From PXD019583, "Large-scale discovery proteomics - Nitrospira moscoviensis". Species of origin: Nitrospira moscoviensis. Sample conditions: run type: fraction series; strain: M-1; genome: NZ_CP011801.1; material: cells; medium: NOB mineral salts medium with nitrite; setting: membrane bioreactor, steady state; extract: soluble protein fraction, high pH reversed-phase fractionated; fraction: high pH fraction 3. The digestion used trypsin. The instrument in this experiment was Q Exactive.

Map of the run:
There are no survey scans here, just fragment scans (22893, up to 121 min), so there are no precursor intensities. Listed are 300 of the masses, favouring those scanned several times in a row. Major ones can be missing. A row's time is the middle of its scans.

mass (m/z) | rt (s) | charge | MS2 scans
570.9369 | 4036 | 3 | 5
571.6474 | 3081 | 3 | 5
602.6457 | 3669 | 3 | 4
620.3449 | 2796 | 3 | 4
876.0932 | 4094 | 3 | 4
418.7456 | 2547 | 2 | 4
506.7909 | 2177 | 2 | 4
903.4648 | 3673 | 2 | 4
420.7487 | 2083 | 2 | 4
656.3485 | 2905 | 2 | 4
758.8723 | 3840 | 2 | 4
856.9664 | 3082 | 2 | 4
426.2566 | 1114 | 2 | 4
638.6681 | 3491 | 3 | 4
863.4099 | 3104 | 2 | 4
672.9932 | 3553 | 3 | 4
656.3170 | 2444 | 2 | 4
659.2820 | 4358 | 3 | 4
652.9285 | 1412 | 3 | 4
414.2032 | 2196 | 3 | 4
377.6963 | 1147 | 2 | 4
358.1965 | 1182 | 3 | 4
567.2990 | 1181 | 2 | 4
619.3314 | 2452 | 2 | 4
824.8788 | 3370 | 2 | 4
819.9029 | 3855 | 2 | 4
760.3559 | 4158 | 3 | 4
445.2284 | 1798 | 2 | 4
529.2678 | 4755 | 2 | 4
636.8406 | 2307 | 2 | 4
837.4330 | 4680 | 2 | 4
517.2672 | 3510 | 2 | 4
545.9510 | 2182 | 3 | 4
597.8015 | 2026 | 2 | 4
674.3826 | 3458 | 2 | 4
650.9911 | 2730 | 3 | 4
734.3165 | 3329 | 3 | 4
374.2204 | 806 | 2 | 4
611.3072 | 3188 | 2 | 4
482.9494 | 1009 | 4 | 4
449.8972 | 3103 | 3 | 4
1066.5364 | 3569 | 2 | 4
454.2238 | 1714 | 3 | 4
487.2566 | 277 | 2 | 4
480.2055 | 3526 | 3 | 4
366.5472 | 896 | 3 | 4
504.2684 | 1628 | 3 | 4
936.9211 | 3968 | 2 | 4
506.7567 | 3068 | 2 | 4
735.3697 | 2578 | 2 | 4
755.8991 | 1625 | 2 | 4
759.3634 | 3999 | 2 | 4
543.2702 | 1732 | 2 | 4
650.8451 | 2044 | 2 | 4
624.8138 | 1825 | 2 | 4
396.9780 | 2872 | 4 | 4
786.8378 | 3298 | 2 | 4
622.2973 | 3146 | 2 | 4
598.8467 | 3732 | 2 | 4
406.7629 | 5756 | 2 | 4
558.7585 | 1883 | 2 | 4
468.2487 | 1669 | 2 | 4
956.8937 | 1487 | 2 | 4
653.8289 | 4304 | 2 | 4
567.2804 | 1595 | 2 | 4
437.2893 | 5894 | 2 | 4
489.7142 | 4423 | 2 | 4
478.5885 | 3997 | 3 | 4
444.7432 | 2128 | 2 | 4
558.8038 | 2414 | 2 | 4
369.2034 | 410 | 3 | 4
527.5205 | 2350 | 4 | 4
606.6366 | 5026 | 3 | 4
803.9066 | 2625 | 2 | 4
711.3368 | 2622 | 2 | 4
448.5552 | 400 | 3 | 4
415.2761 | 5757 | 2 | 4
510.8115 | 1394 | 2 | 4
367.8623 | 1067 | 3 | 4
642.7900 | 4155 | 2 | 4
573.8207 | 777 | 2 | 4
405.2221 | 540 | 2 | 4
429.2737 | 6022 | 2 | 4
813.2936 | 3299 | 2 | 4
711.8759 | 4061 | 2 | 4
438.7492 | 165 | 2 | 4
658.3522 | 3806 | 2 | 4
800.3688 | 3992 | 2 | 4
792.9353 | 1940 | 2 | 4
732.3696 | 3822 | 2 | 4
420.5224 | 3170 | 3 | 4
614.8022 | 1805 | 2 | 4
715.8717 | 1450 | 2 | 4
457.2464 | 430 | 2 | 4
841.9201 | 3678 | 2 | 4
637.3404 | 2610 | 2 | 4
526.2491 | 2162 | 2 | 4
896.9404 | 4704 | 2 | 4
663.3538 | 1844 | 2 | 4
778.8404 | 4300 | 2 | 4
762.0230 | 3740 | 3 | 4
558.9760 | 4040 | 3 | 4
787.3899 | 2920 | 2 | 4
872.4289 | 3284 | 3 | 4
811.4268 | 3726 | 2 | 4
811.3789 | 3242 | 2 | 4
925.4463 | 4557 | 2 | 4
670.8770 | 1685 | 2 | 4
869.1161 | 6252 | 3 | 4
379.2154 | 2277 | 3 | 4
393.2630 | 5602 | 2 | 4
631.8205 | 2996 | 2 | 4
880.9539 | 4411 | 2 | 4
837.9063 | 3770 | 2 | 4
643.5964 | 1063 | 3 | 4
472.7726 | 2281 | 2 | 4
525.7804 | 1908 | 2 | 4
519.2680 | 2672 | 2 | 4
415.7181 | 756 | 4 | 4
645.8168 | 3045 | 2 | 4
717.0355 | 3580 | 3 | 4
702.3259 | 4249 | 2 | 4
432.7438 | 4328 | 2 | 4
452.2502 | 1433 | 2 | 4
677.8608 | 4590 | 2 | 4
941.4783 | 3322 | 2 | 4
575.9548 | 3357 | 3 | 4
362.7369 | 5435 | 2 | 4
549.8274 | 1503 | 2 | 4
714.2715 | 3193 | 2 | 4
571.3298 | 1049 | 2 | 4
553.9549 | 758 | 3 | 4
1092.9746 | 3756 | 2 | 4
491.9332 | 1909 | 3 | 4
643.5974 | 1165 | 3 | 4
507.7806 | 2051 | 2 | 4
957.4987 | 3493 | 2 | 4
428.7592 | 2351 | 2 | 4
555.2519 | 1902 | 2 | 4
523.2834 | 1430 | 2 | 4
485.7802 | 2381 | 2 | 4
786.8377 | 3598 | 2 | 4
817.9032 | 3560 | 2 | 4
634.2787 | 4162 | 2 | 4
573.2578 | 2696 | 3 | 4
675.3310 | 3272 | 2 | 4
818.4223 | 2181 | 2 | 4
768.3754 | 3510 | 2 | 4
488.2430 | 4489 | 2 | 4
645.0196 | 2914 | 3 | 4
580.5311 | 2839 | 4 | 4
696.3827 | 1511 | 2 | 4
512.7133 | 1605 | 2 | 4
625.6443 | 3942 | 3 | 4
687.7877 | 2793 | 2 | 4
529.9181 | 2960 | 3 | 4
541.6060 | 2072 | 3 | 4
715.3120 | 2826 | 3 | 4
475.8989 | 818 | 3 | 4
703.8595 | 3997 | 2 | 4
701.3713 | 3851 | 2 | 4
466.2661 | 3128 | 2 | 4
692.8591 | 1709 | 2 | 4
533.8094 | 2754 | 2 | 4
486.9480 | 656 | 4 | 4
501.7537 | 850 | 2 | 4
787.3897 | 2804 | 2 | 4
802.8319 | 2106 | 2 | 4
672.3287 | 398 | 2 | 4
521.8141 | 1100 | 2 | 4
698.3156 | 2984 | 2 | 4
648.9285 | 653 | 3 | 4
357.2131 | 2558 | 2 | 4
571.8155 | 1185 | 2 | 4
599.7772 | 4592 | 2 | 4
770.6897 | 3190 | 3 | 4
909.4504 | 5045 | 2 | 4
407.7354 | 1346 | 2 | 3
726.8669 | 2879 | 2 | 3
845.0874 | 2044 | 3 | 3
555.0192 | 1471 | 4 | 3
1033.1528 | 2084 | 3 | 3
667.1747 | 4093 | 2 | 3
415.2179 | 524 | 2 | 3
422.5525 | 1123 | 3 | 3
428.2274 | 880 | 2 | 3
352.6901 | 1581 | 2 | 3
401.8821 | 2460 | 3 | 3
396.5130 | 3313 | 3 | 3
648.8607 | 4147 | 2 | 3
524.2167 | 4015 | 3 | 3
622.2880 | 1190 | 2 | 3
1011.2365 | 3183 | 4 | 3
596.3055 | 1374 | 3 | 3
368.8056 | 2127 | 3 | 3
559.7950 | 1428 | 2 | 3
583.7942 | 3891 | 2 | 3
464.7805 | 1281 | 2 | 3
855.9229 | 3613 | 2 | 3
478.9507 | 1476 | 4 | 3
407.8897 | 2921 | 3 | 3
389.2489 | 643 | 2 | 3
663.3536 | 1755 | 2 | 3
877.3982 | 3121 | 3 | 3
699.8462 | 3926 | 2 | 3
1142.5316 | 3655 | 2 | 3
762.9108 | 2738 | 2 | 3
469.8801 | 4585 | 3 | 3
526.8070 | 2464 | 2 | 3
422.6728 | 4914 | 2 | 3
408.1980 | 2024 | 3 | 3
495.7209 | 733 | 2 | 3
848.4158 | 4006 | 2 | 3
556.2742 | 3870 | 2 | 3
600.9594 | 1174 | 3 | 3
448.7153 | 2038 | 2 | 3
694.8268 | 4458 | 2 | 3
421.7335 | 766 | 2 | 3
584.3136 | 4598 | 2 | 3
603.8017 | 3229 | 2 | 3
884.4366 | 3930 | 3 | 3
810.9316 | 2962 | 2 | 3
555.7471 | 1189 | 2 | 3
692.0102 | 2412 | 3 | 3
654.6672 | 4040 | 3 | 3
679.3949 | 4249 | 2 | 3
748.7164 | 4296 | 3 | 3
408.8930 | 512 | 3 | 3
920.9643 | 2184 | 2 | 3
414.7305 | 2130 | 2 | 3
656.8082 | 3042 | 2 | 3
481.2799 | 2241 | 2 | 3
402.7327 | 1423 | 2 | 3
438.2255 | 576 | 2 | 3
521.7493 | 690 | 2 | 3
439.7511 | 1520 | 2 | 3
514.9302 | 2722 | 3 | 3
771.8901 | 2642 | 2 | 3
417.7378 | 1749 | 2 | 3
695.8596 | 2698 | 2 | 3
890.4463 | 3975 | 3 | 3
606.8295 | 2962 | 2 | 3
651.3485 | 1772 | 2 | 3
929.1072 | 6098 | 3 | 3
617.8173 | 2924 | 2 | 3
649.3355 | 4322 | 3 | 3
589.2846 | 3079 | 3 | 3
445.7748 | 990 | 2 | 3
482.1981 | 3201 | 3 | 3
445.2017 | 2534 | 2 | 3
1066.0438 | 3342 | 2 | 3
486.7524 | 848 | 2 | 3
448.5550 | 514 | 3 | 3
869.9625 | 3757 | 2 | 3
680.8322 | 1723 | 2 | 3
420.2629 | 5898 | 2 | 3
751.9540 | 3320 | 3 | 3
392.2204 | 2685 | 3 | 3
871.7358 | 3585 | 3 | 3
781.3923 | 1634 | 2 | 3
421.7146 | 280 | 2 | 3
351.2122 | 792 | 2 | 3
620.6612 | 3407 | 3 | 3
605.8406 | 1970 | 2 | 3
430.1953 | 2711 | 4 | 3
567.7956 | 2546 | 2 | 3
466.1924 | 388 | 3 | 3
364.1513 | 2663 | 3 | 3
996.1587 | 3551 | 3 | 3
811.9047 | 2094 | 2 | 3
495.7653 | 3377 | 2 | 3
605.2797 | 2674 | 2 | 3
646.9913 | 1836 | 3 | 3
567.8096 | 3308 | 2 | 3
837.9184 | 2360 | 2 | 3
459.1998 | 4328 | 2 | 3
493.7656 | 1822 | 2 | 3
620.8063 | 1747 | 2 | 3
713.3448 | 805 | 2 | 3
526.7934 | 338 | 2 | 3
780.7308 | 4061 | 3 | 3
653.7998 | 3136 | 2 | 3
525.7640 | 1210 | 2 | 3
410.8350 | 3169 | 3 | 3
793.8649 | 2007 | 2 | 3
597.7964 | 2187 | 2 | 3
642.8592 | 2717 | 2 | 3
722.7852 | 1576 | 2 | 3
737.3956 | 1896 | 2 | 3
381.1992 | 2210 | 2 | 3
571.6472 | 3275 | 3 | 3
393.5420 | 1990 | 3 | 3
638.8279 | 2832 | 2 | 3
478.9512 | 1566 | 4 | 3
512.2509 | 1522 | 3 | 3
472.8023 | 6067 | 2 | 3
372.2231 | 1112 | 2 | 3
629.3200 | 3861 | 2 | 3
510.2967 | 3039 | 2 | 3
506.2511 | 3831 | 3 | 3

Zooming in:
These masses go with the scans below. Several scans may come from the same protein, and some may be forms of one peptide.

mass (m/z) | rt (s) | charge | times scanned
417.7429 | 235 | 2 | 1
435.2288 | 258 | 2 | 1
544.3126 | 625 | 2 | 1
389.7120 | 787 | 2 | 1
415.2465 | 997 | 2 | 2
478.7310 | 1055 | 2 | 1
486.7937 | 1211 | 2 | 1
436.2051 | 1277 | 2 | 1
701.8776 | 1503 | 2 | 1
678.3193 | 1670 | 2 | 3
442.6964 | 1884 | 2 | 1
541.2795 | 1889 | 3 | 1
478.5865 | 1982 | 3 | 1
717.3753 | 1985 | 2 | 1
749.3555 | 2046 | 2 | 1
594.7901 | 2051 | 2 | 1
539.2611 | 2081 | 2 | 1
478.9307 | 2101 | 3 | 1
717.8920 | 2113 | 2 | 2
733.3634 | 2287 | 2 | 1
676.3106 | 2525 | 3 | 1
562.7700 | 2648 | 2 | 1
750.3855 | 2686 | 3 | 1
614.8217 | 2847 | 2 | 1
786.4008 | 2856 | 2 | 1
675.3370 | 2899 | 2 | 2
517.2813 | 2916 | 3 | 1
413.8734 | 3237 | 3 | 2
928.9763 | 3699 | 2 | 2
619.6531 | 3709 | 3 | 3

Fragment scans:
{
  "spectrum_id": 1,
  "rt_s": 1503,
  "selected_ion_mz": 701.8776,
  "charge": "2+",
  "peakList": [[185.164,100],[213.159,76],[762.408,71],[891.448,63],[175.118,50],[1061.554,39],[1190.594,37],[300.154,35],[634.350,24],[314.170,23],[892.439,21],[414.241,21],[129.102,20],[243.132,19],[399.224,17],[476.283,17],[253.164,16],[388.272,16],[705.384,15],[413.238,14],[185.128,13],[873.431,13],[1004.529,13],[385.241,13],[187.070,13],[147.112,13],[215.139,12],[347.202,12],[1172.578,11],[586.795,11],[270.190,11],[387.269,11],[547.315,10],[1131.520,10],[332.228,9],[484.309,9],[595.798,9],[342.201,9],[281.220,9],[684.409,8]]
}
Fragment matches: 147.112 [y1]; 332.228 [y3]; 476.283 [y5]; 547.315 [y6]; 634.350 [y7]; 705.384 [y8]; 762.408 [y9]; 891.448 [y10]; 1004.529 [y11]; 1061.554 [y12]; 1190.594 [y13]; 595.798 [y13++]; 213.159 [b2]; 342.201 [b3]; 399.224 [b4]; 129.102 [y1-H2O]; 873.431 [y10-H2O]; 1172.578 [y13-H2O]; 586.795 [y13-H2O++]; 185.164 [a2]; 187.070 [EG internal]; 215.139 [LE-CO internal]; 243.132 [LE internal]; 300.154 [LEG internal]; 413.238 [LEGL internal]
Suggested sequence: VLEGLEGASAGSGKK
Posterior probability: 99%
Source protein: ATP-binding protein (NITMOv2_0506, A0A0K2G8N2)

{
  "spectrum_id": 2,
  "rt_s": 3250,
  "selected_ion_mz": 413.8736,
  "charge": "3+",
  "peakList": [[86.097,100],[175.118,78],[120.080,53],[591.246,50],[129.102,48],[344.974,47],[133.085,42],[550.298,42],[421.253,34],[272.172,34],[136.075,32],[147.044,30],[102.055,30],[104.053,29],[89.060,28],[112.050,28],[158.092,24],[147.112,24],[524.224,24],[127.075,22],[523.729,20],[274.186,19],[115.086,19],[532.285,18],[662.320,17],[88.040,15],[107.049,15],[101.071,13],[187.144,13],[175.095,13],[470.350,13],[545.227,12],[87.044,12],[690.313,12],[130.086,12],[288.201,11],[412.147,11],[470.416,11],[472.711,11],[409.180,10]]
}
Fragment matches: 175.118 [y1]; 274.186 [y2]; 421.253 [y3]; 550.298 [y4]; 591.246 [b5]; 690.313 [b6]; 158.092 [y1-NH3]; 532.285 [y4-H2O]; 88.040 [a1]; 662.320 [a6]; 102.055 [imm. E]; 120.080 [imm. F]
Suggested sequence: DDRFGVEFVR
Posterior probability: 99%
Source protein: PilZ domain-containing protein (NITMOv2_1315, A0A0K2G9W6)

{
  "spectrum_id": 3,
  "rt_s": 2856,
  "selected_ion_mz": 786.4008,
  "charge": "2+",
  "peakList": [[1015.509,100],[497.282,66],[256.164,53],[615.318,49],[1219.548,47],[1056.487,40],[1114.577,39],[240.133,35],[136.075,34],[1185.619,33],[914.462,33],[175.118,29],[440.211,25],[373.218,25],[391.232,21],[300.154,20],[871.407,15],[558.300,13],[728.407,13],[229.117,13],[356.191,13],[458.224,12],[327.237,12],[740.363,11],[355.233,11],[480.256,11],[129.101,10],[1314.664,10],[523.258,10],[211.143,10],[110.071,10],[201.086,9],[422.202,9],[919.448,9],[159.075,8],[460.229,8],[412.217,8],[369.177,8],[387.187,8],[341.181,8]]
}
Fragment matches: 175.118 [y1]; 373.218 [y3]; 558.300 [y5]; 615.318 [y6]; 728.407 [y7]; 914.462 [y9]; 1015.509 [y10]; 1114.577 [y11]; 1185.619 [y12]; 1314.664 [y13]; 159.075 [b2]; 387.187 [b4]; 458.224 [b5]; 356.191 [y3-NH3]; 240.133 [b3-H2O]; 369.177 [b4-H2O]; 440.211 [b5-H2O]; 201.086 [EA internal]; 229.117 [VE internal]; 300.154 [VEA internal]
Suggested sequence: GTVEAVTEGLGGQPTR
Posterior probability: 99%
Source protein: Ferrochelatase (hemH, A0A0K2GAC0)
Likely interfering peptide: AALVYGQMNEPPGAR, charge 2, m/z 787.39; its peaks: 256.164 [b3]; 355.233 [b4]; 497.282 [y5]; 740.363 [y7]; 871.407 [y8]; 1056.487 [y10]; 1219.548 [y11]

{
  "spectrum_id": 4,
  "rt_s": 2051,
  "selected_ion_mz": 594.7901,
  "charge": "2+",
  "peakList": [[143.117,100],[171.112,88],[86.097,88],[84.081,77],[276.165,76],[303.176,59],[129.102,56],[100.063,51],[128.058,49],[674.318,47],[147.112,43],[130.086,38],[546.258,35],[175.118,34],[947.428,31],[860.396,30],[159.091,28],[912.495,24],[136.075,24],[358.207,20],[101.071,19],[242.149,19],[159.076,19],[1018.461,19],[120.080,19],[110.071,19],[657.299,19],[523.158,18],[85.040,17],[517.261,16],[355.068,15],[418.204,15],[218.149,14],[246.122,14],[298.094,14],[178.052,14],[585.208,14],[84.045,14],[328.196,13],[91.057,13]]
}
Fragment matches: 175.118 [y1]; 303.176 [y3]; 418.204 [y4]; 546.258 [y5]; 674.318 [y6]; 860.396 [y7]; 947.428 [y8]; 1018.461 [y9]; 171.112 [b2]; 242.149 [b3]; 143.117 [a2]; 159.076 [AS internal]; 84.045 [imm. Q-NH3]; 86.097 [imm. L/I]; 101.071 [imm. Q]; 159.091 [imm. W]
Suggested sequence: GLASWQQDGAR
Posterior probability: 99%
Source protein: ATP-binding protein (NITMOv2_0506, A0A0K2G8N2)

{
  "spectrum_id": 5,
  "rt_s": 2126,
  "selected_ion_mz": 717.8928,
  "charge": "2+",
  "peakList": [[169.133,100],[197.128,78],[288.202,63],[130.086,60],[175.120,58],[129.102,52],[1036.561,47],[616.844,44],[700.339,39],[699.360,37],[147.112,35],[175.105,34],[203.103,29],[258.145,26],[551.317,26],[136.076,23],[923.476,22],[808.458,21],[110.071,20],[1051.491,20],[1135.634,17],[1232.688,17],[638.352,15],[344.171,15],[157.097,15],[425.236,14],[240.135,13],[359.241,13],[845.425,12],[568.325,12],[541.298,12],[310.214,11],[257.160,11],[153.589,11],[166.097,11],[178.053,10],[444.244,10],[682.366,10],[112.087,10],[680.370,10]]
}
Fragment matches: 147.112 [y1]; 551.317 [y4]; 680.370 [y5]; 808.458 [y6]; 923.476 [y7]; 1036.561 [y8]; 1135.634 [y9]; 568.325 [y9++]; 1232.688 [y10]; 616.844 [y10++]; 203.103 [b2]; 129.102 [y1-H2O]; 130.086 [y1-NH3]; 257.160 [y2-H2O]; 258.145 [y2-NH3]; 175.105 [a2]; 310.214 [PVI internal]; 425.236 [PVID internal]; 136.076 [imm. Y]
Suggested sequence: TTPVIDKEYLQK
Posterior probability: 99%
Source protein: Riboflavin synthase (ribE, A0A0K2GFF9)

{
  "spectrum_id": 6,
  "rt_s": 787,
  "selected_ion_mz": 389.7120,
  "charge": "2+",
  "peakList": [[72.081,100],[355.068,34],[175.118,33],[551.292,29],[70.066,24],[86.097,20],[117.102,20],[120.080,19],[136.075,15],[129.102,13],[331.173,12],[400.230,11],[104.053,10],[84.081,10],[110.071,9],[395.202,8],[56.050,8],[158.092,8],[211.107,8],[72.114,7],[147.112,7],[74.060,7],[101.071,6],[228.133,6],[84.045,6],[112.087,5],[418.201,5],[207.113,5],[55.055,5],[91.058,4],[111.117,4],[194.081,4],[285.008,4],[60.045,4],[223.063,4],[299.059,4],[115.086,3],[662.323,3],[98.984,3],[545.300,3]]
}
Fragment matches: 175.118 [y1]; 395.202 [y3]; 551.292 [y5]; 228.133 [b2]; 158.092 [y1-NH3]; 662.323 [y6-NH3]; 211.107 [b2-NH3]; 72.081 [imm. V]; 84.045 [imm. Q-NH3]; 101.071 [imm. Q]; 112.087 [imm. R-NH3]; 136.075 [imm. Y]
Suggested sequence: VQGVGYR
Posterior probability: 85%
Source protein: acylphosphatase (NITMOv2_1140, A0A0K2G9C2)

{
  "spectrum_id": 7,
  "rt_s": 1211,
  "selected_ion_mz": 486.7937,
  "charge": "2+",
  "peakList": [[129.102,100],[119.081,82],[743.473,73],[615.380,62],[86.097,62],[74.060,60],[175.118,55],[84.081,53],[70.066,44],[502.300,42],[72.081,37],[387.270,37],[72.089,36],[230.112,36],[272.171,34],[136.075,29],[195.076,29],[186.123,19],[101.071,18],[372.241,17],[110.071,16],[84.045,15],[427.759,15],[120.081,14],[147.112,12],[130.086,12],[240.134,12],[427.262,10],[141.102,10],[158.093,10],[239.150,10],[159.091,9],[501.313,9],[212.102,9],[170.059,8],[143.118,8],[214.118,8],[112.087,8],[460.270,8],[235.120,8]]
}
Fragment matches: 175.118 [y1]; 387.270 [y3]; 502.300 [y4]; 615.380 [y5]; 743.473 [y6]; 372.241 [y6++]; 230.112 [b2]; 158.093 [y1-NH3]; 427.262 [y7-H2O++]; 427.759 [y7-NH3++]; 212.102 [b2-H2O]; 74.060 [a1]; 72.081 [imm. V]; 84.045 [imm. Q-NH3]; 84.081 [imm. K-NH3]; 86.097 [imm. L/I]; 101.071 [imm. Q]; 112.087 [imm. R-NH3]
Suggested sequence: TQKLDVLR
Posterior probability: 99%
Source protein: ATP-binding protein (NITMOv2_0506, A0A0K2G8N2)

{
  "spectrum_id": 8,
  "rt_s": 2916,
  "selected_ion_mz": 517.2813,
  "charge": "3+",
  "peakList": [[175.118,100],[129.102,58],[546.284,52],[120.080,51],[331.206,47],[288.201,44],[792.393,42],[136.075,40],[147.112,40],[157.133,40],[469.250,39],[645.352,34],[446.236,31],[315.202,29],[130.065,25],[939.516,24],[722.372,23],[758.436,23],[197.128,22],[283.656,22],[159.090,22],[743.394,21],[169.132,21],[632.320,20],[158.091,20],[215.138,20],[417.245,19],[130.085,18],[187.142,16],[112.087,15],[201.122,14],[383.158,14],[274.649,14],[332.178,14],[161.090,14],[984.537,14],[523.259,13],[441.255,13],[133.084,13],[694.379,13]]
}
Fragment matches: 175.118 [y1]; 288.201 [y2]; 417.245 [y3]; 546.284 [y4]; 645.352 [y5]; 758.436 [y6]; 984.537 [y8]; 469.250 [b5]; 283.656 [b6++]; 332.178 [b7++]; 792.393 [b8]; 158.091 [y1-NH3]; 274.649 [b6-H2O++]; 441.255 [a5]; 112.087 [imm. R-NH3]
Suggested sequence: GGRPTPPELVEEIR
Posterior probability: 99%
Source protein: Ferrochelatase (hemH, A0A0K2GAC0)

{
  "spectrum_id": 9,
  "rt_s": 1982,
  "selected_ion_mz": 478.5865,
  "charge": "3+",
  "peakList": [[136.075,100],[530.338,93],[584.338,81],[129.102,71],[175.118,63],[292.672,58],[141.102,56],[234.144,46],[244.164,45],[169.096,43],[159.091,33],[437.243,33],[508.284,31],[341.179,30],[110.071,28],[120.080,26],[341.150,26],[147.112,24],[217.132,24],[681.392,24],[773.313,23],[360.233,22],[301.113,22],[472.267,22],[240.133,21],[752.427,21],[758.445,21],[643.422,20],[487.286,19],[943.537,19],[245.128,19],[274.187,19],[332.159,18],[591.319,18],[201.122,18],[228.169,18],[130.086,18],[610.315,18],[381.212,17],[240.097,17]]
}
Fragment matches: 175.118 [y1]; 360.233 [y3]; 530.338 [y5]; 643.422 [y6]; 758.445 [y7]; 472.267 [y10++]; 240.097 [b3-NH3]; 773.313 [b9-H2O]; 301.113 [GGAD internal]; 136.075 [imm. Y]
Suggested sequence: QGAAYGGADIGLGKR
Posterior probability: 90%
Source protein: Arginine--tRNA ligase (argS, A0A0K2GGE3)
Likely interfering peptide: VKIPDGAPAPAATPK, charge 3, m/z 478.27; its peaks: 147.112 [y1]; 228.169 [b2]; 244.164 [y2]; 487.286 [y5]; 584.338 [y6]; 681.392 [b7]; 752.427 [y8]

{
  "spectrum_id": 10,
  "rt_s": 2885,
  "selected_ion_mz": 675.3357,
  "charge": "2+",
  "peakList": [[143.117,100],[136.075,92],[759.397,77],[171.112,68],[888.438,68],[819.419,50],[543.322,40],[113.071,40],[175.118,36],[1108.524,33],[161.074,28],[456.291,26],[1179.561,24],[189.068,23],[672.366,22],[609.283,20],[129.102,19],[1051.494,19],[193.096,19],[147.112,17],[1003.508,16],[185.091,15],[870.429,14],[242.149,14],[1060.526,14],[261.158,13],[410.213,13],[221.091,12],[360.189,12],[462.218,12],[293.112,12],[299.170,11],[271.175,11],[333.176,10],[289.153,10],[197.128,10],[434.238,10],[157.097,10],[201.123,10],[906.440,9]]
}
Fragment matches: 175.118 [y1]; 456.291 [y4]; 543.322 [y5]; 672.366 [y6]; 759.397 [y7]; 888.438 [y8]; 1051.494 [y9]; 1108.524 [y10]; 1179.561 [y11]; 171.112 [b2]; 242.149 [b3]; 299.170 [b4]; 870.429 [y8-H2O]; 143.117 [a2]; 271.175 [a4]; 157.097 [SP-CO internal]; 185.091 [SP internal]; 193.096 [GY-CO internal]; 221.091 [GY internal]; 293.112 [YE internal]; 136.075 [imm. Y]
Suggested sequence: GIAGYESESPLAR
Posterior probability: 99%
Source protein: ATP-binding protein (NITMOv2_0506, A0A0K2G8N2)

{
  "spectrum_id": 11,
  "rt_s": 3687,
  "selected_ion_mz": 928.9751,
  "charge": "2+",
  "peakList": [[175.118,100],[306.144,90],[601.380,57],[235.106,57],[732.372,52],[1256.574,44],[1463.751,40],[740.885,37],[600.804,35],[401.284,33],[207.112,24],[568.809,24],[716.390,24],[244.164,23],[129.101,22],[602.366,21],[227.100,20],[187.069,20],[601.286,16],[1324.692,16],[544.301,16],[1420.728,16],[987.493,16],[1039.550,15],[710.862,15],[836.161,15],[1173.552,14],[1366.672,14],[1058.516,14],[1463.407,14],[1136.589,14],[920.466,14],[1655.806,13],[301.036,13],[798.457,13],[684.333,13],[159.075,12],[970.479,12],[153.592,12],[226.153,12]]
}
Fragment matches: 175.118 [y1]; 401.284 [y3]; 716.390 [y6]; 740.885 [y13++]; 235.106 [b2]; 306.144 [b3]; 1256.574 [b12]; 970.479 [y8-NH3]; 1366.672 [y12-NH3]; 1463.751 [y13-NH3]; 732.372 [y13-NH3++]; 207.112 [a2]; 920.466 [prec-NH3++]; 159.075 [DA-CO internal]; 187.069 [DA internal]
Suggested sequence: SFAAPPAEVRDDAELLR
Posterior probability: 90%
Source protein: ATP-binding protein (NITMOv2_0506, A0A0K2G8N2)

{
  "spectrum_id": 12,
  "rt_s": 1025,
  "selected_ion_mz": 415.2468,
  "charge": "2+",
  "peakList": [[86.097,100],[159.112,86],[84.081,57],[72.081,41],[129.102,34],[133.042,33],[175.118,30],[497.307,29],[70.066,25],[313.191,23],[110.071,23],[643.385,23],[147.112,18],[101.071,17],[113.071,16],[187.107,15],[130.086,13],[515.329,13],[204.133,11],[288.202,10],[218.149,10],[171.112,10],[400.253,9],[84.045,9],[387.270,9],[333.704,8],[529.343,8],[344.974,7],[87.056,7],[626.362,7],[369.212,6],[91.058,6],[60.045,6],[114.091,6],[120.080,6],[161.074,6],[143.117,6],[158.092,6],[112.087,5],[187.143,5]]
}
Fragment matches: 175.118 [y1]; 288.202 [y2]; 387.270 [y3]; 515.329 [y4]; 643.385 [y5]; 187.107 [b2]; 158.092 [y1-NH3]; 626.362 [y5-NH3]; 60.045 [a1]; 159.112 [a2]; 72.081 [imm. V]; 84.045 [imm. Q-NH3]; 86.097 [imm. L/I]; 101.071 [imm. Q]; 112.087 [imm. R-NH3]
Suggested sequence: SVQQVLR
Posterior probability: 99%
Source protein: Arginine--tRNA ligase (argS, A0A0K2GGE3)

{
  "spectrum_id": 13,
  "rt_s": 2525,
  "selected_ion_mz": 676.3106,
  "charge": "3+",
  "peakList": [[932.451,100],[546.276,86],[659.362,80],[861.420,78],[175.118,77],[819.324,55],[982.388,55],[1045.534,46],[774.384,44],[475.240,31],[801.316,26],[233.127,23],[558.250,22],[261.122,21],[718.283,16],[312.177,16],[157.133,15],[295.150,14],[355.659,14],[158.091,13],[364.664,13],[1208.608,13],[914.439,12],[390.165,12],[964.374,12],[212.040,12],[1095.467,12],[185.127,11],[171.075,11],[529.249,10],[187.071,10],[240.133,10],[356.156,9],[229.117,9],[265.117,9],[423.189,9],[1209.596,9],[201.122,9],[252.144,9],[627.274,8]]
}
Fragment matches: 175.118 [y1]; 312.177 [y2]; 475.240 [y3]; 546.276 [y4]; 659.362 [y5]; 774.384 [y6]; 861.420 [y7]; 932.451 [y8]; 1045.534 [y9]; 1208.608 [y10]; 558.250 [b5]; 718.283 [b6]; 819.324 [b7]; 982.388 [b8]; 1095.467 [b9]; 627.274 [b11++]; 158.091 [y1-NH3]; 295.150 [y2-NH3]; 529.249 [y4-NH3]; 914.439 [y8-H2O]; 240.133 [b2-NH3]; 801.316 [b7-H2O]; 964.374 [b8-H2O]; 157.133 [LA-CO internal]; 185.127 [LA internal]; 187.071 [GE internal]; 201.122 [DI-CO internal]; 229.117 [DI internal]; 265.117 [TY internal]
Suggested sequence: KQDGEC[Carbamidomethyl]TYLASDIAYHR
Posterior probability: 99%
Source protein: Arginine--tRNA ligase (argS, A0A0K2GGE3)

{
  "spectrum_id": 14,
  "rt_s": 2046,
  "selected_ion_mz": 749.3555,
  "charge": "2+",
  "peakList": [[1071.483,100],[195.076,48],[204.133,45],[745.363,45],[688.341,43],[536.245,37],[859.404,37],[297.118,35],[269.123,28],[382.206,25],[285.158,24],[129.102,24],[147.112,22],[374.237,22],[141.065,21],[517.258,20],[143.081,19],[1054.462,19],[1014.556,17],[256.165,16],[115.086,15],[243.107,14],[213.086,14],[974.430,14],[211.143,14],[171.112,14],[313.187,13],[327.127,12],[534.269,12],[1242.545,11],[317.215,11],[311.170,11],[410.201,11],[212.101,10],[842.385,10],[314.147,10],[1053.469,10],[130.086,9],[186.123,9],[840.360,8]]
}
Fragment matches: 147.112 [y1]; 204.133 [y2]; 317.215 [y3]; 374.237 [y4]; 534.269 [y5]; 688.341 [y7]; 745.363 [y8]; 859.404 [y9]; 974.430 [y10]; 1071.483 [y11]; 536.245 [y11++]; 1242.545 [y13]; 143.081 [b2]; 256.165 [b3]; 313.187 [b4]; 129.102 [y1-H2O]; 130.086 [y1-NH3]; 186.123 [y2-H2O]; 842.385 [y9-NH3]; 1053.469 [y11-H2O]; 1054.462 [y11-NH3]; 410.201 [b5-NH3]; 115.086 [a2]; 171.112 [LG internal]; 212.101 [NP internal]; 213.086 [PD internal]; 269.123 [GNP internal]; 327.127 [NPD internal]; 382.206 [LGNP internal]
Suggested sequence: AALGNPDNGPGC[Carbamidomethyl]GLGK
Posterior probability: 99%
Source protein: Orotate phosphoribosyltransferase (Modular protein) (NITMOv2_4558, A0A0K2GK03)

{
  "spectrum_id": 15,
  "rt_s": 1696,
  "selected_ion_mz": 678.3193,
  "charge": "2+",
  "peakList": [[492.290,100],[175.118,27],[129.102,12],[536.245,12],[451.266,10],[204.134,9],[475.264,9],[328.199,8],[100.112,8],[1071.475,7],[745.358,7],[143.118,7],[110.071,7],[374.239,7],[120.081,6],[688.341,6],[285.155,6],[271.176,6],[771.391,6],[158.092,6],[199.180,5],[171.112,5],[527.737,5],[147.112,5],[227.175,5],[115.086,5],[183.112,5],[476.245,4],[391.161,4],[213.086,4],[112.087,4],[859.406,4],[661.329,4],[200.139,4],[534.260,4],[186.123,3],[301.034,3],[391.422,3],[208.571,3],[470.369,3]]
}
Relative to scan 14, the neutral mass is about 142.07 Da lighter. Recurring here: scan 14's y1, y2, y4, y7, y8, y9, y11 and y11++. Moved by the same mass: that scan's b4 to 171.112 (b2 here).
Fragment matches: 147.112 [y1]; 204.134 [y2]; 374.239 [y4]; 688.341 [y7]; 745.358 [y8]; 859.406 [y9]; 1071.475 [y11]; 536.245 [y11++]; 171.112 [b2]; 285.155 [b3]; 129.102 [y1-H2O]; 186.123 [y2-H2O]; 527.737 [y11-NH3++]; 143.118 [a2]
Suggested sequence: LGNPDNGPGC[Carbamidomethyl]GLGK
Posterior probability: 99%
Source protein: Orotate phosphoribosyltransferase (Modular protein) (NITMOv2_4558, A0A0K2GK03)

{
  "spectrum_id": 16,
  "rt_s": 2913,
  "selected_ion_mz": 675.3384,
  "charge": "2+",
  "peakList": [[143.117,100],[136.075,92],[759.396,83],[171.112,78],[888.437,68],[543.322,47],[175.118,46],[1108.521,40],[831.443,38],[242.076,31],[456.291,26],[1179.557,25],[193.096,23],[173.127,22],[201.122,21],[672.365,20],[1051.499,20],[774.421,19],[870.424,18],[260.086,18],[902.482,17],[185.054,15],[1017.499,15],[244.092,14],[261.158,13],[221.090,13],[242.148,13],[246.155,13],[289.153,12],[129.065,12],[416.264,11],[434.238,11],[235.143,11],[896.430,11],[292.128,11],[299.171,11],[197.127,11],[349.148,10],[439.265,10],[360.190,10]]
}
The same precursor as scan 10 and at about the same time. The peaks in common include that scan's y4, y5, y6, y7, y8, y9, y10 and y11.
Fragment matches: 175.118 [y1]; 246.155 [y2]; 456.291 [y4]; 543.322 [y5]; 672.365 [y6]; 759.396 [y7]; 888.437 [y8]; 1051.499 [y9]; 1108.521 [y10]; 1179.557 [y11]; 171.112 [b2]; 242.148 [b3]; 299.171 [b4]; 439.265 [y4-NH3]; 870.424 [y8-H2O]; 143.117 [a2]; 129.065 [AG internal]; 193.096 [GY-CO internal]; 221.090 [GY internal]; 292.128 [AGY internal]; 136.075 [imm. Y]
Suggested sequence: GIAGYESESPLAR
Posterior probability: 99%
Source protein: ATP-binding protein (NITMOv2_0506, A0A0K2G8N2)
Likely interfering peptide: DSGADAGPNFGLAR, charge 2, m/z 674.32; its peaks: 260.086 [b3]; 774.421 [y7]; 831.443 [y8]; 902.482 [y9]; 1017.499 [y10]

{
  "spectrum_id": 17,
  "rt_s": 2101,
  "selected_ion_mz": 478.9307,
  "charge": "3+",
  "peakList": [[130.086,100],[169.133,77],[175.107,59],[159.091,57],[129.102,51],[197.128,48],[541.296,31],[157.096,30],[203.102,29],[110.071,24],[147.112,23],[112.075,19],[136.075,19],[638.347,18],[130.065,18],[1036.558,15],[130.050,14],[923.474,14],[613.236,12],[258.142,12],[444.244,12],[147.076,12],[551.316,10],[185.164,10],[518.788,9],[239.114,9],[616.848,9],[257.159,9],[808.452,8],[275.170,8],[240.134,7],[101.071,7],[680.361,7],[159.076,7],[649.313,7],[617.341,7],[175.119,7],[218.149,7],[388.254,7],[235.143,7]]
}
The same neutral mass as scan 5, in a different charge state and at about the same time. Recurring here: that scan's b2, y1, y4, y5, y6, y7, y8 and y10++.
Fragment matches: 147.112 [y1]; 275.170 [y2]; 388.254 [y3]; 551.316 [y4]; 680.361 [y5]; 808.452 [y6]; 923.474 [y7]; 1036.558 [y8]; 518.788 [y8++]; 616.848 [y10++]; 203.102 [b2]; 129.102 [y1-H2O]; 130.086 [y1-NH3]; 257.159 [y2-H2O]; 258.142 [y2-NH3]; 175.107 [a2]; 101.071 [imm. Q]; 136.075 [imm. Y]
Suggested sequence: TTPVIDKEYLQK
Posterior probability: 99%
Source protein: Riboflavin synthase (ribE, A0A0K2GFF9)
Likely interfering peptide: HTEMNWPPPEAK, charge 3, m/z 479.56; its peaks: 218.149 [y2]; 239.114 [b2]; 444.244 [y4]; 541.296 [y5]; 613.236 [b5]; 638.347 [y6]

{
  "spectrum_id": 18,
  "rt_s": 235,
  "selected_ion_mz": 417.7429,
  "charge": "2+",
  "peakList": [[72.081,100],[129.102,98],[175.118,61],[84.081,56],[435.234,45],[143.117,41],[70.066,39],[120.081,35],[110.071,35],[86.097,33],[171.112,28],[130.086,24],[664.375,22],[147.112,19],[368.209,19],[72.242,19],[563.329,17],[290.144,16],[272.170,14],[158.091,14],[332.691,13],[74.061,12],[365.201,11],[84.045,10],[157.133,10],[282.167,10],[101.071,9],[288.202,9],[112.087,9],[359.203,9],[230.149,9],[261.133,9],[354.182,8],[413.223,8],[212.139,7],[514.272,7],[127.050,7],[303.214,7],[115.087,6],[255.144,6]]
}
Fragment matches: 175.118 [y1]; 272.170 [y2]; 435.234 [y3]; 664.375 [y5]; 332.691 [y5++]; 368.209 [y6++]; 171.112 [b2]; 158.091 [y1-NH3]; 255.144 [y2-NH3]; 359.203 [y6-H2O++]; 143.117 [a2]; 212.139 [TK-H2O internal]; 230.149 [TK internal]; 70.066 [imm. P]; 72.081 [imm. V]; 74.061 [imm. T]; 84.081 [imm. K-NH3]; 112.087 [imm. R-NH3]
Suggested sequence: VATKYPR
Posterior probability: 99%
Source protein: ATP phosphoribosyltransferase (hisG, A0A0K2G8S0)

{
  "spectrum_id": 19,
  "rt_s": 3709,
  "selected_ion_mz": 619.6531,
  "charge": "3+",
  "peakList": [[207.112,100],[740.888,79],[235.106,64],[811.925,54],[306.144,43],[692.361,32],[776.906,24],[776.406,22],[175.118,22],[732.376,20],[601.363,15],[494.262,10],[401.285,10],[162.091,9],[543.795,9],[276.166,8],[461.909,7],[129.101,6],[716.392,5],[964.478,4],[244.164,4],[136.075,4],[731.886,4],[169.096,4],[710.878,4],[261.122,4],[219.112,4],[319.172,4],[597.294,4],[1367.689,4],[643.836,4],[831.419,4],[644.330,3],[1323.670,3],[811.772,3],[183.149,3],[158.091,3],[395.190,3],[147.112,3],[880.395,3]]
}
Same neutral mass as scan 11, at another charge and at about the same time. Recurring here: scan 11's b2, b3, y1, y3, y6 and y13++.
Fragment matches: 175.118 [y1]; 401.285 [y3]; 601.363 [y5]; 716.392 [y6]; 831.419 [y7]; 494.262 [y8++]; 543.795 [y9++]; 643.836 [y11++]; 692.361 [y12++]; 740.888 [y13++]; 776.406 [y14++]; 811.925 [y15++]; 235.106 [b2]; 306.144 [b3]; 158.091 [y1-NH3]; 731.886 [y13-H2O++]; 732.376 [y13-NH3++]; 207.112 [a2]; 169.096 [AP internal]; 219.112 [FA internal]; 395.190 [PPAE internal]; 776.906 [y14++ M+1]
Suggested sequence: SFAAPPAEVRDDAELLR
Posterior probability: 99%
Source protein: ATP-binding protein (NITMOv2_0506, A0A0K2G8N2)

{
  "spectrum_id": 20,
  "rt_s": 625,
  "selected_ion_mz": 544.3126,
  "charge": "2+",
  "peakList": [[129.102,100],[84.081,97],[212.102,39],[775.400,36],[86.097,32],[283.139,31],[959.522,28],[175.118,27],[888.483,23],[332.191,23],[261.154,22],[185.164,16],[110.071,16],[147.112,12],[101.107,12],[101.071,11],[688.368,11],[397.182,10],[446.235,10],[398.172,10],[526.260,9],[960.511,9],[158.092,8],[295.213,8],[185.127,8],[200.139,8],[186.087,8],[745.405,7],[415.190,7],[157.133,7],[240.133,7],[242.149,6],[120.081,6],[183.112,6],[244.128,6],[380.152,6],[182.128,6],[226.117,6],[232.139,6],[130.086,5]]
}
Fragment matches: 175.118 [y1]; 232.139 [y2]; 688.368 [y6]; 775.400 [y7]; 888.483 [y8]; 959.522 [y9]; 200.139 [b2]; 158.092 [y1-NH3]; 182.128 [b2-H2O]; 183.112 [b2-NH3]; 295.213 [b3-H2O]; 101.107 [a1]; 84.081 [imm. K-NH3]; 86.097 [imm. L/I]; 101.071 [imm. Q]
Suggested sequence: KAISQTNIGR
Posterior probability: 99%
Source protein: ATP-binding protein (NITMOv2_0506, A0A0K2G8N2)

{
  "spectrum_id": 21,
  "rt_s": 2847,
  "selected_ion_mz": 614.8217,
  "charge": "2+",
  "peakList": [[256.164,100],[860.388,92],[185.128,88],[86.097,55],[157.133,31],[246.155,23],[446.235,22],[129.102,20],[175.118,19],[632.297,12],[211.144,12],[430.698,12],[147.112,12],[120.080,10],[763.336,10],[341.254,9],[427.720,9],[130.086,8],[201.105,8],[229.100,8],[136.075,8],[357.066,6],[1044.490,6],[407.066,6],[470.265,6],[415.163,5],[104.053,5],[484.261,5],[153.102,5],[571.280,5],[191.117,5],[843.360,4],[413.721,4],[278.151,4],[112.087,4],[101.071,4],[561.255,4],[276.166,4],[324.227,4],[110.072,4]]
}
Fragment matches: 175.118 [y1]; 246.155 [y2]; 446.235 [y4]; 561.255 [y5]; 632.297 [y6]; 763.336 [y7]; 860.388 [y8]; 430.698 [y8++]; 185.128 [b2]; 256.164 [b3]; 843.360 [y8-NH3]; 157.133 [a2]; 201.105 [PM-CO internal]; 211.144 [LP internal]; 229.100 [PM internal]; 415.163 [PMAD internal]; 86.097 [imm. L/I]; 104.053 [imm. M]; 112.087 [imm. R-NH3]
Suggested sequence: LAALPMADAEAR
Posterior probability: 99%
Source protein: Arginine--tRNA ligase (argS, A0A0K2GGE3)

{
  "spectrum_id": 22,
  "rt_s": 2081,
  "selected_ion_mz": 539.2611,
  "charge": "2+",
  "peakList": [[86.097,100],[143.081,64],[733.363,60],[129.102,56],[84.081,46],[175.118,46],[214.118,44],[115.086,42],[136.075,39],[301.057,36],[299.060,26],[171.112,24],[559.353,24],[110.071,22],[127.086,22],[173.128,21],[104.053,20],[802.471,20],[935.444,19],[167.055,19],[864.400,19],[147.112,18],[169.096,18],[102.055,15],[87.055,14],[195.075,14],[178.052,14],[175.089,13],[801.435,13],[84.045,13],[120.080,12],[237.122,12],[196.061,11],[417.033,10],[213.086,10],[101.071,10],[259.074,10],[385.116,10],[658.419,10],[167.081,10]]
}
Fragment matches: 175.118 [y1]; 733.363 [y6]; 864.400 [y7]; 935.444 [y8]; 143.081 [b2]; 214.118 [b3]; 115.086 [a2]; 84.045 [imm. E-H2O]; 86.097 [imm. L/I]; 101.071 [imm. Q]; 102.055 [imm. E]; 104.053 [imm. M]
Suggested sequence: AAAMGMQLER
Posterior probability: 90%
Source protein: Ferrochelatase (hemH, A0A0K2GAC0)

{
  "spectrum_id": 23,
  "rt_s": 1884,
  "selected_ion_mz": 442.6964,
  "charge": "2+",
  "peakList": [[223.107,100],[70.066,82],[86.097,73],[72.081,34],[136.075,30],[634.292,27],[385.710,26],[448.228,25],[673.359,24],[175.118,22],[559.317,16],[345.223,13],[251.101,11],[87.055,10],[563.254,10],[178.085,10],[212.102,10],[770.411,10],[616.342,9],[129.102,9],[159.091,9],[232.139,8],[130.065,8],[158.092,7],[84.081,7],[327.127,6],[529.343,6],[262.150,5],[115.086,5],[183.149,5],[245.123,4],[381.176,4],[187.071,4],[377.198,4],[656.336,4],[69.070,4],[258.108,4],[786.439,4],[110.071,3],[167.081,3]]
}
Fragment matches: 175.118 [y1]; 262.150 [y2]; 448.228 [y3]; 563.254 [y4]; 634.292 [y5]; 251.101 [b2]; 158.092 [y1-NH3]; 245.123 [y2-NH3]; 223.107 [a2]; 136.075 [imm. Y]; 159.091 [imm. W]
Suggested sequence: SYADWSR
Posterior probability: 99%
Source protein: ATP-binding protein (NITMOv2_0506, A0A0K2G8N2)
Likely interfering peptide: IPNDVLGR, charge 2, m/z 442.25; its peaks: 232.139 [y2]; 345.223 [y3]; 559.317 [y5]; 673.359 [y6]; 770.411 [y7]

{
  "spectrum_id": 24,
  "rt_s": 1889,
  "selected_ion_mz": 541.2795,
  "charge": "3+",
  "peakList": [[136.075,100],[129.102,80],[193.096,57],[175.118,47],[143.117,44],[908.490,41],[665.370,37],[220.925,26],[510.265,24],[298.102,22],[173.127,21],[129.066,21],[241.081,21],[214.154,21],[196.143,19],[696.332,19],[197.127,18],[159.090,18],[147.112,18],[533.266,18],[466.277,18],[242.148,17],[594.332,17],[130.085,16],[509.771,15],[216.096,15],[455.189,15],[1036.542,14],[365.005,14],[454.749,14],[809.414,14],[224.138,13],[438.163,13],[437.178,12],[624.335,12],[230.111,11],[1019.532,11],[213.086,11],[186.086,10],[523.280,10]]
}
Fragment matches: 175.118 [y1]; 466.277 [y3]; 594.332 [y4]; 665.370 [y5]; 908.490 [y8]; 454.749 [y8++]; 1036.542 [y9]; 1019.532 [y9-NH3]; 509.771 [y9-H2O++]; 510.265 [y9-NH3++]; 241.081 [b2-NH3]; 298.102 [b3-NH3]; 455.189 [b5-H2O]; 696.332 [b7-H2O]; 230.111 [a2]; 129.066 [GA internal]; 186.086 [QG internal]; 214.154 [LQ-CO internal]; 216.096 [GAS internal]; 242.148 [LQ internal]; 136.075 [imm. Y]
Suggested sequence: QEGASLQGSVAQYKR
Posterior probability: 90%
Source protein: Uncharacterized protein (NITMOv2_2039, A0A0K2GBX7)

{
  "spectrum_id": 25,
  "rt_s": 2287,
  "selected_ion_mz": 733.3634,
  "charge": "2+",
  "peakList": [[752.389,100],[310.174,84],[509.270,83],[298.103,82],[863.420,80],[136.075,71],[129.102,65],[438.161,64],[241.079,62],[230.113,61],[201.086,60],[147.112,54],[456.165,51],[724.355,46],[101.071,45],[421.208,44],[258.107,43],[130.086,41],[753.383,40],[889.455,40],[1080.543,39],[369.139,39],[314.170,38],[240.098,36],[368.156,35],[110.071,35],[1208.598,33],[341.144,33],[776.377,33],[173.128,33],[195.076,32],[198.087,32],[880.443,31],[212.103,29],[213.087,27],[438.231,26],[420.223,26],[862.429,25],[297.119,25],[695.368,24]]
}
Relative to scan 24, the neutral mass is about 156.10 Da lighter. Shifted by that mass: that scan's y3 to 310.174 (y2 here), y4 to 438.231 (y3 here), y5 to 509.270 (y4 here), y8 to 752.389 (y7 here), y9 to 880.443 (y8 here).
Fragment matches: 147.112 [y1]; 310.174 [y2]; 438.231 [y3]; 509.270 [y4]; 695.368 [y6]; 752.389 [y7]; 880.443 [y8]; 258.107 [b2]; 129.102 [y1-H2O]; 130.086 [y1-NH3]; 420.223 [y3-H2O]; 421.208 [y3-NH3]; 862.429 [y8-H2O]; 863.420 [y8-NH3]; 240.098 [b2-H2O]; 241.079 [b2-NH3]; 297.119 [b3-H2O]; 298.103 [b3-NH3]; 368.156 [b4-H2O]; 369.139 [b4-NH3]; 456.165 [b5-NH3]; 101.071 [a1]; 230.113 [a2]; 724.355 [prec-H2O++]; 136.075 [imm. Y]
Suggested sequence: QEGASLQGSVAQYK
Posterior probability: 99%
Source protein: Uncharacterized protein (NITMOv2_2039, A0A0K2GBX7)

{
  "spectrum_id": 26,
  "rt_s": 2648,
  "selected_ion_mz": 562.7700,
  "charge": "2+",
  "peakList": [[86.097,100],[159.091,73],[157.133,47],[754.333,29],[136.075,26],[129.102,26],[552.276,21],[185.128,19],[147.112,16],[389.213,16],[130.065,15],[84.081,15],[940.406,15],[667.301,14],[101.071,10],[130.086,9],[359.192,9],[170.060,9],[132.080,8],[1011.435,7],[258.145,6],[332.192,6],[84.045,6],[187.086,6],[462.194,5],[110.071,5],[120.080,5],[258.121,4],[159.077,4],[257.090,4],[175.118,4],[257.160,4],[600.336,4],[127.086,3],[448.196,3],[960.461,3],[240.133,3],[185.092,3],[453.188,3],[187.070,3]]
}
Fragment matches: 147.112 [y1]; 332.192 [y3]; 389.213 [y4]; 552.276 [y5]; 667.301 [y6]; 754.333 [y7]; 940.406 [y8]; 185.128 [b2]; 129.102 [y1-H2O]; 130.086 [y1-NH3]; 257.160 [y2-H2O]; 258.145 [y2-NH3]; 462.194 [y8-NH3++]; 157.133 [a2]; 258.121 [AW internal]; 84.045 [imm. Q-NH3]; 84.081 [imm. K-NH3]; 86.097 [imm. L/I]; 101.071 [imm. Q]; 136.075 [imm. Y]; 159.091 [imm. W]
Suggested sequence: LAWSDYGGQK
Posterior probability: 99%
Source protein: Orotate phosphoribosyltransferase (Modular protein) (NITMOv2_4558, A0A0K2GK03)

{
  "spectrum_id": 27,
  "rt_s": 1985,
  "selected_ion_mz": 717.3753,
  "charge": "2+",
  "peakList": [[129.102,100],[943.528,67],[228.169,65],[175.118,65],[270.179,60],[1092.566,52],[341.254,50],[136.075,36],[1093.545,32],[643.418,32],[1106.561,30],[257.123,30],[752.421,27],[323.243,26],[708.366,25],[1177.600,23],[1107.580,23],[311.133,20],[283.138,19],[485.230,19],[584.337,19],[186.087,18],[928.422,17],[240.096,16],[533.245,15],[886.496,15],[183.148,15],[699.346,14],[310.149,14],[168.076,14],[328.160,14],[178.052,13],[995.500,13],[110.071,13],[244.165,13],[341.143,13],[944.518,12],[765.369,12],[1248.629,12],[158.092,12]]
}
Fragment matches: 175.118 [y1]; 643.418 [y6]; 943.528 [y10]; 186.087 [b2]; 257.123 [b3]; 328.160 [b4]; 168.076 [b2-H2O]; 240.096 [b3-NH3]; 310.149 [b4-H2O]; 311.133 [b4-NH3]; 158.092 [a2]; 708.366 [prec-H2O++]; 136.075 [imm. Y]
Suggested sequence: QGAAYGGADIGLGKR
Posterior probability: 99%
Source protein: Arginine--tRNA ligase (argS, A0A0K2GGE3)
Likely interfering peptide: VKIPDGAPAPAATPK, charge 2, m/z 716.91; its peaks: 228.169 [b2]; 244.165 [y2]; 341.254 [b3]; 584.337 [y6]; 752.421 [y8]; 1092.566 [y12]

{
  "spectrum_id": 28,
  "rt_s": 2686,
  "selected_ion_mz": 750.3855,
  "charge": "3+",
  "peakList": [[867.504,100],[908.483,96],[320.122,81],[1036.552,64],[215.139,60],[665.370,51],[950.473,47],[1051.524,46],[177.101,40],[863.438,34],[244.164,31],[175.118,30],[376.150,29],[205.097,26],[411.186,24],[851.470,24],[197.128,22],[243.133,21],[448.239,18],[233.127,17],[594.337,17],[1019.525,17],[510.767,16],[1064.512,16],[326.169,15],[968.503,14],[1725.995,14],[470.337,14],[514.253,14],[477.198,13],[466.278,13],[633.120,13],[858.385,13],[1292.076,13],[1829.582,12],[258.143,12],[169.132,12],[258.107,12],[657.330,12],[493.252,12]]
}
Against scan 24, this peptide measures about 627.32 Da heavier. Shared peaks include that scan's y1, y3, y4, y5 and y9.
Fragment matches: 175.118 [y1]; 466.278 [y3]; 594.337 [y4]; 665.370 [y5]; 851.470 [y7]; 1036.552 [y9]; 968.503 [y18++]; 243.133 [b2]; 1019.525 [y9-NH3]; 411.186 [b4-H2O]; 215.139 [a2]; 258.107 [ADA internal]; 258.143 [SVA internal]
Suggested sequence: ELADAKQEGASLQGSVAQYKR
Posterior probability: 90%
Source protein: Uncharacterized protein (NITMOv2_2039, A0A0K2GBX7)
Likely interfering peptide: GFDMTSGSATVTAEK, charge 2, m/z 751.34; its peaks: 205.097 [b2]; 320.122 [b3]; 448.239 [y4]; 863.438 [y9]; 950.473 [y10]; 1051.524 [y11]

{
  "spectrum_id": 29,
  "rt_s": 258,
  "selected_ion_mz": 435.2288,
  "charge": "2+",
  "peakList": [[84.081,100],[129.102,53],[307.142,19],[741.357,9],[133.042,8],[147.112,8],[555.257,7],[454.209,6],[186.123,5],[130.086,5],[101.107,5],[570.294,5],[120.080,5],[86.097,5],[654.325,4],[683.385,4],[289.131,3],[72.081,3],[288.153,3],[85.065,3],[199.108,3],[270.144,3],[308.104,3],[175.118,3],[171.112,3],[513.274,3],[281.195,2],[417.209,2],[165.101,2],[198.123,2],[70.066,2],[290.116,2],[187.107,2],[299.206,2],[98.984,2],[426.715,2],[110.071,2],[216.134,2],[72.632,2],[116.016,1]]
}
Fragment matches: 147.112 [y1]; 307.142 [y2]; 454.209 [y3]; 555.257 [y4]; 654.325 [y5]; 741.357 [y6]; 216.134 [b2]; 129.102 [y1-H2O]; 130.086 [y1-NH3]; 289.131 [y2-H2O]; 290.116 [y2-NH3]; 198.123 [b2-H2O]; 199.108 [b2-NH3]; 101.107 [a1]; 426.715 [prec-NH3++]; 270.144 [SVT-H2O internal]; 288.153 [SVT internal]; 72.081 [imm. V]; 84.081 [imm. K-NH3]; 120.080 [imm. F]; 133.042 [imm. C(cam)]
Suggested sequence: KSVTFC[Carbamidomethyl]K
Posterior probability: 99%
Source protein: Iron-sulfur cluster carrier protein (nubp, A0A0K2GGU8)
Likely interfering peptide: GKLGPSPGR, charge 2, m/z 434.75; its peaks: 175.118 [y1]; 186.123 [b2]; 299.206 [b3]; 513.274 [y5]; 570.294 [y6]; 683.385 [y7]

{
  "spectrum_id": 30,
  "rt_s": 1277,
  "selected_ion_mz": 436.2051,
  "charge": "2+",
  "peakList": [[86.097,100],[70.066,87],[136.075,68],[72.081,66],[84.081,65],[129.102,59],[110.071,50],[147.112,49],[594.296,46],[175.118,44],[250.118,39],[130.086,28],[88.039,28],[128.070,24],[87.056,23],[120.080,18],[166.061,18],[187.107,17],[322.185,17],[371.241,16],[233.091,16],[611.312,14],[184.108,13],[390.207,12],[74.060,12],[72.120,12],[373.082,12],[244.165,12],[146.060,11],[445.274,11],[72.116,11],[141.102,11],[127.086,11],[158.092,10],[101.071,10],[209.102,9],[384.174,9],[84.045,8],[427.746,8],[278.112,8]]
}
Fragment matches: 175.118 [y1]; 390.207 [y3]; 594.296 [y5]; 278.112 [b2]; 158.092 [y1-NH3]; 87.056 [a1]; 250.118 [a2]; 84.045 [imm. Q-NH3]; 101.071 [imm. Q]; 120.080 [imm. F]; 136.075 [imm. Y]
Suggested sequence: NYGFSQR
Posterior probability: 80%
Source protein: Methyltransferase type 11 domain-containing protein (NITMOv2_3496, A0A0K2GG07), if the peptide is right

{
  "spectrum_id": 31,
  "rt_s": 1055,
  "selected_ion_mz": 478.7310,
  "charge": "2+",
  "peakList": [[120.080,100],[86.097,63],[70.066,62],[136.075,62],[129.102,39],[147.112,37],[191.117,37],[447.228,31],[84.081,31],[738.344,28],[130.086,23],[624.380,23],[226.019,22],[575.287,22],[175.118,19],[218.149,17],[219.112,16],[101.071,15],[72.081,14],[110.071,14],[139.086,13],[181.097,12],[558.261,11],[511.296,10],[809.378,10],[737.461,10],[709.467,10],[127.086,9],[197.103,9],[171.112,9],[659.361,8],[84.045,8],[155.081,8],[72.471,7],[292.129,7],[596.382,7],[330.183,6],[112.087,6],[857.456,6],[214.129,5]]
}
Fragment matches: 175.118 [y1]; 447.228 [y4]; 575.287 [y5]; 738.344 [y6]; 809.378 [y7]; 219.112 [b2]; 214.129 [y2-H2O]; 558.261 [y5-NH3]; 191.117 [a2]; 84.045 [imm. Q-NH3]; 101.071 [imm. Q]; 112.087 [imm. R-NH3]; 120.080 [imm. F]; 136.075 [imm. Y]
Suggested sequence: FAYQSQGR
Posterior probability: 99%
Source protein: Ferrochelatase (hemH, A0A0K2GAC0)

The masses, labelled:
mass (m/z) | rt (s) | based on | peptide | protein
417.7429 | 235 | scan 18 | VATKYPR | hisG
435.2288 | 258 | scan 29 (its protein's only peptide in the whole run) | KSVTFC[Carbamidomethyl]K | nubp (rests on one peptide)
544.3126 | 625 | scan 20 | KAISQTNIGR | ATP-binding protein (A0A0K2G8N2)
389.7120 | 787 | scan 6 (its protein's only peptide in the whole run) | VQGVGYR | acylphosphatase (A0A0K2G9C2) (rests on one peptide)
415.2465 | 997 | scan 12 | SVQQVLR | argS
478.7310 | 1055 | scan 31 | FAYQSQGR | hemH
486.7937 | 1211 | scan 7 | TQKLDVLR | ATP-binding protein (A0A0K2G8N2)
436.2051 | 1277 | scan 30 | NYGFSQR (uncertain) | Methyltransferase type 11 domain-containing protein (A0A0K2GG07), if the peptide is right
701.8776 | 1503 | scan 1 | VLEGLEGASAGSGKK | ATP-binding protein (A0A0K2G8N2)
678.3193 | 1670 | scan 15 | LGNPDNGPGC[Carbamidomethyl]GLGK | Orotate phosphoribosyltransferase (Modular protein) (A0A0K2GK03)
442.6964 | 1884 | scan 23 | SYADWSR | ATP-binding protein (A0A0K2G8N2)
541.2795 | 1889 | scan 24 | QEGASLQGSVAQYKR | Uncharacterized protein (A0A0K2GBX7)
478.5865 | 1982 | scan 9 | QGAAYGGADIGLGKR | argS
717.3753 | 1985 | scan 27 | QGAAYGGADIGLGKR | argS
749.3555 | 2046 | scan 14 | AALGNPDNGPGC[Carbamidomethyl]GLGK | Orotate phosphoribosyltransferase (Modular protein) (A0A0K2GK03)
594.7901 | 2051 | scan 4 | GLASWQQDGAR | ATP-binding protein (A0A0K2G8N2)
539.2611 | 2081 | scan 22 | AAAMGMQLER | hemH
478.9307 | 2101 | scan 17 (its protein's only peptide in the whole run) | TTPVIDKEYLQK | ribE (rests on one peptide)
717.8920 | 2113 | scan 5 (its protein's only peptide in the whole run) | TTPVIDKEYLQK | ribE (rests on one peptide)
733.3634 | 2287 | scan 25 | QEGASLQGSVAQYK | Uncharacterized protein (A0A0K2GBX7)
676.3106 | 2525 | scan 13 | KQDGEC[Carbamidomethyl]TYLASDIAYHR | argS
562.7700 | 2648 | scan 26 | LAWSDYGGQK | Orotate phosphoribosyltransferase (Modular protein) (A0A0K2GK03)
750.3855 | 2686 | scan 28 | ELADAKQEGASLQGSVAQYKR | Uncharacterized protein (A0A0K2GBX7)
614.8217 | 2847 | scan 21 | LAALPMADAEAR | argS
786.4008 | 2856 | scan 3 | GTVEAVTEGLGGQPTR | hemH
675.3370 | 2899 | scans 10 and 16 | GIAGYESESPLAR | ATP-binding protein (A0A0K2G8N2)
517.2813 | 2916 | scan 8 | GGRPTPPELVEEIR | hemH
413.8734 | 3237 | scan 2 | DDRFGVEFVR | PilZ domain-containing protein (A0A0K2G9W6)
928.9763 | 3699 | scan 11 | SFAAPPAEVRDDAELLR | ATP-binding protein (A0A0K2G8N2)
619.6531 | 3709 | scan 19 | SFAAPPAEVRDDAELLR | ATP-binding protein (A0A0K2G8N2)

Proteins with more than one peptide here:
- Scans 1, 4, 7, 10, 11, 16, 19, 20 and 23: 7 peptides of ATP-binding protein (NITMOv2_0506, A0A0K2G8N2). These scans cover residues 137-147, 175-191, 416-430, 495-507, 619-625, 634-641 and 729-738 of its 832 residues.
- Scans 3, 8, 22 and 31: 4 peptides of Ferrochelatase (hemH, A0A0K2GAC0). These scans cover residues 31-44, 202-225 and 276-285 of its 314 residues.
- Scans 9, 12, 13, 21 and 27: 4 peptides of Arginine--tRNA ligase (argS, A0A0K2GGE3). These scans cover residues 115-129, 227-238, 314-330 and 556-562 of its 576 residues.
- Scans 14, 15 and 26: 3 peptides of Orotate phosphoribosyltransferase (Modular protein) (NITMOv2_4558, A0A0K2GK03). These scans cover residues 22-47 of its 170 residues.
- Scans 24, 25 and 28: 3 peptides of Uncharacterized protein (NITMOv2_2039, A0A0K2GBX7). These scans cover residues 111-131 of its 229 residues.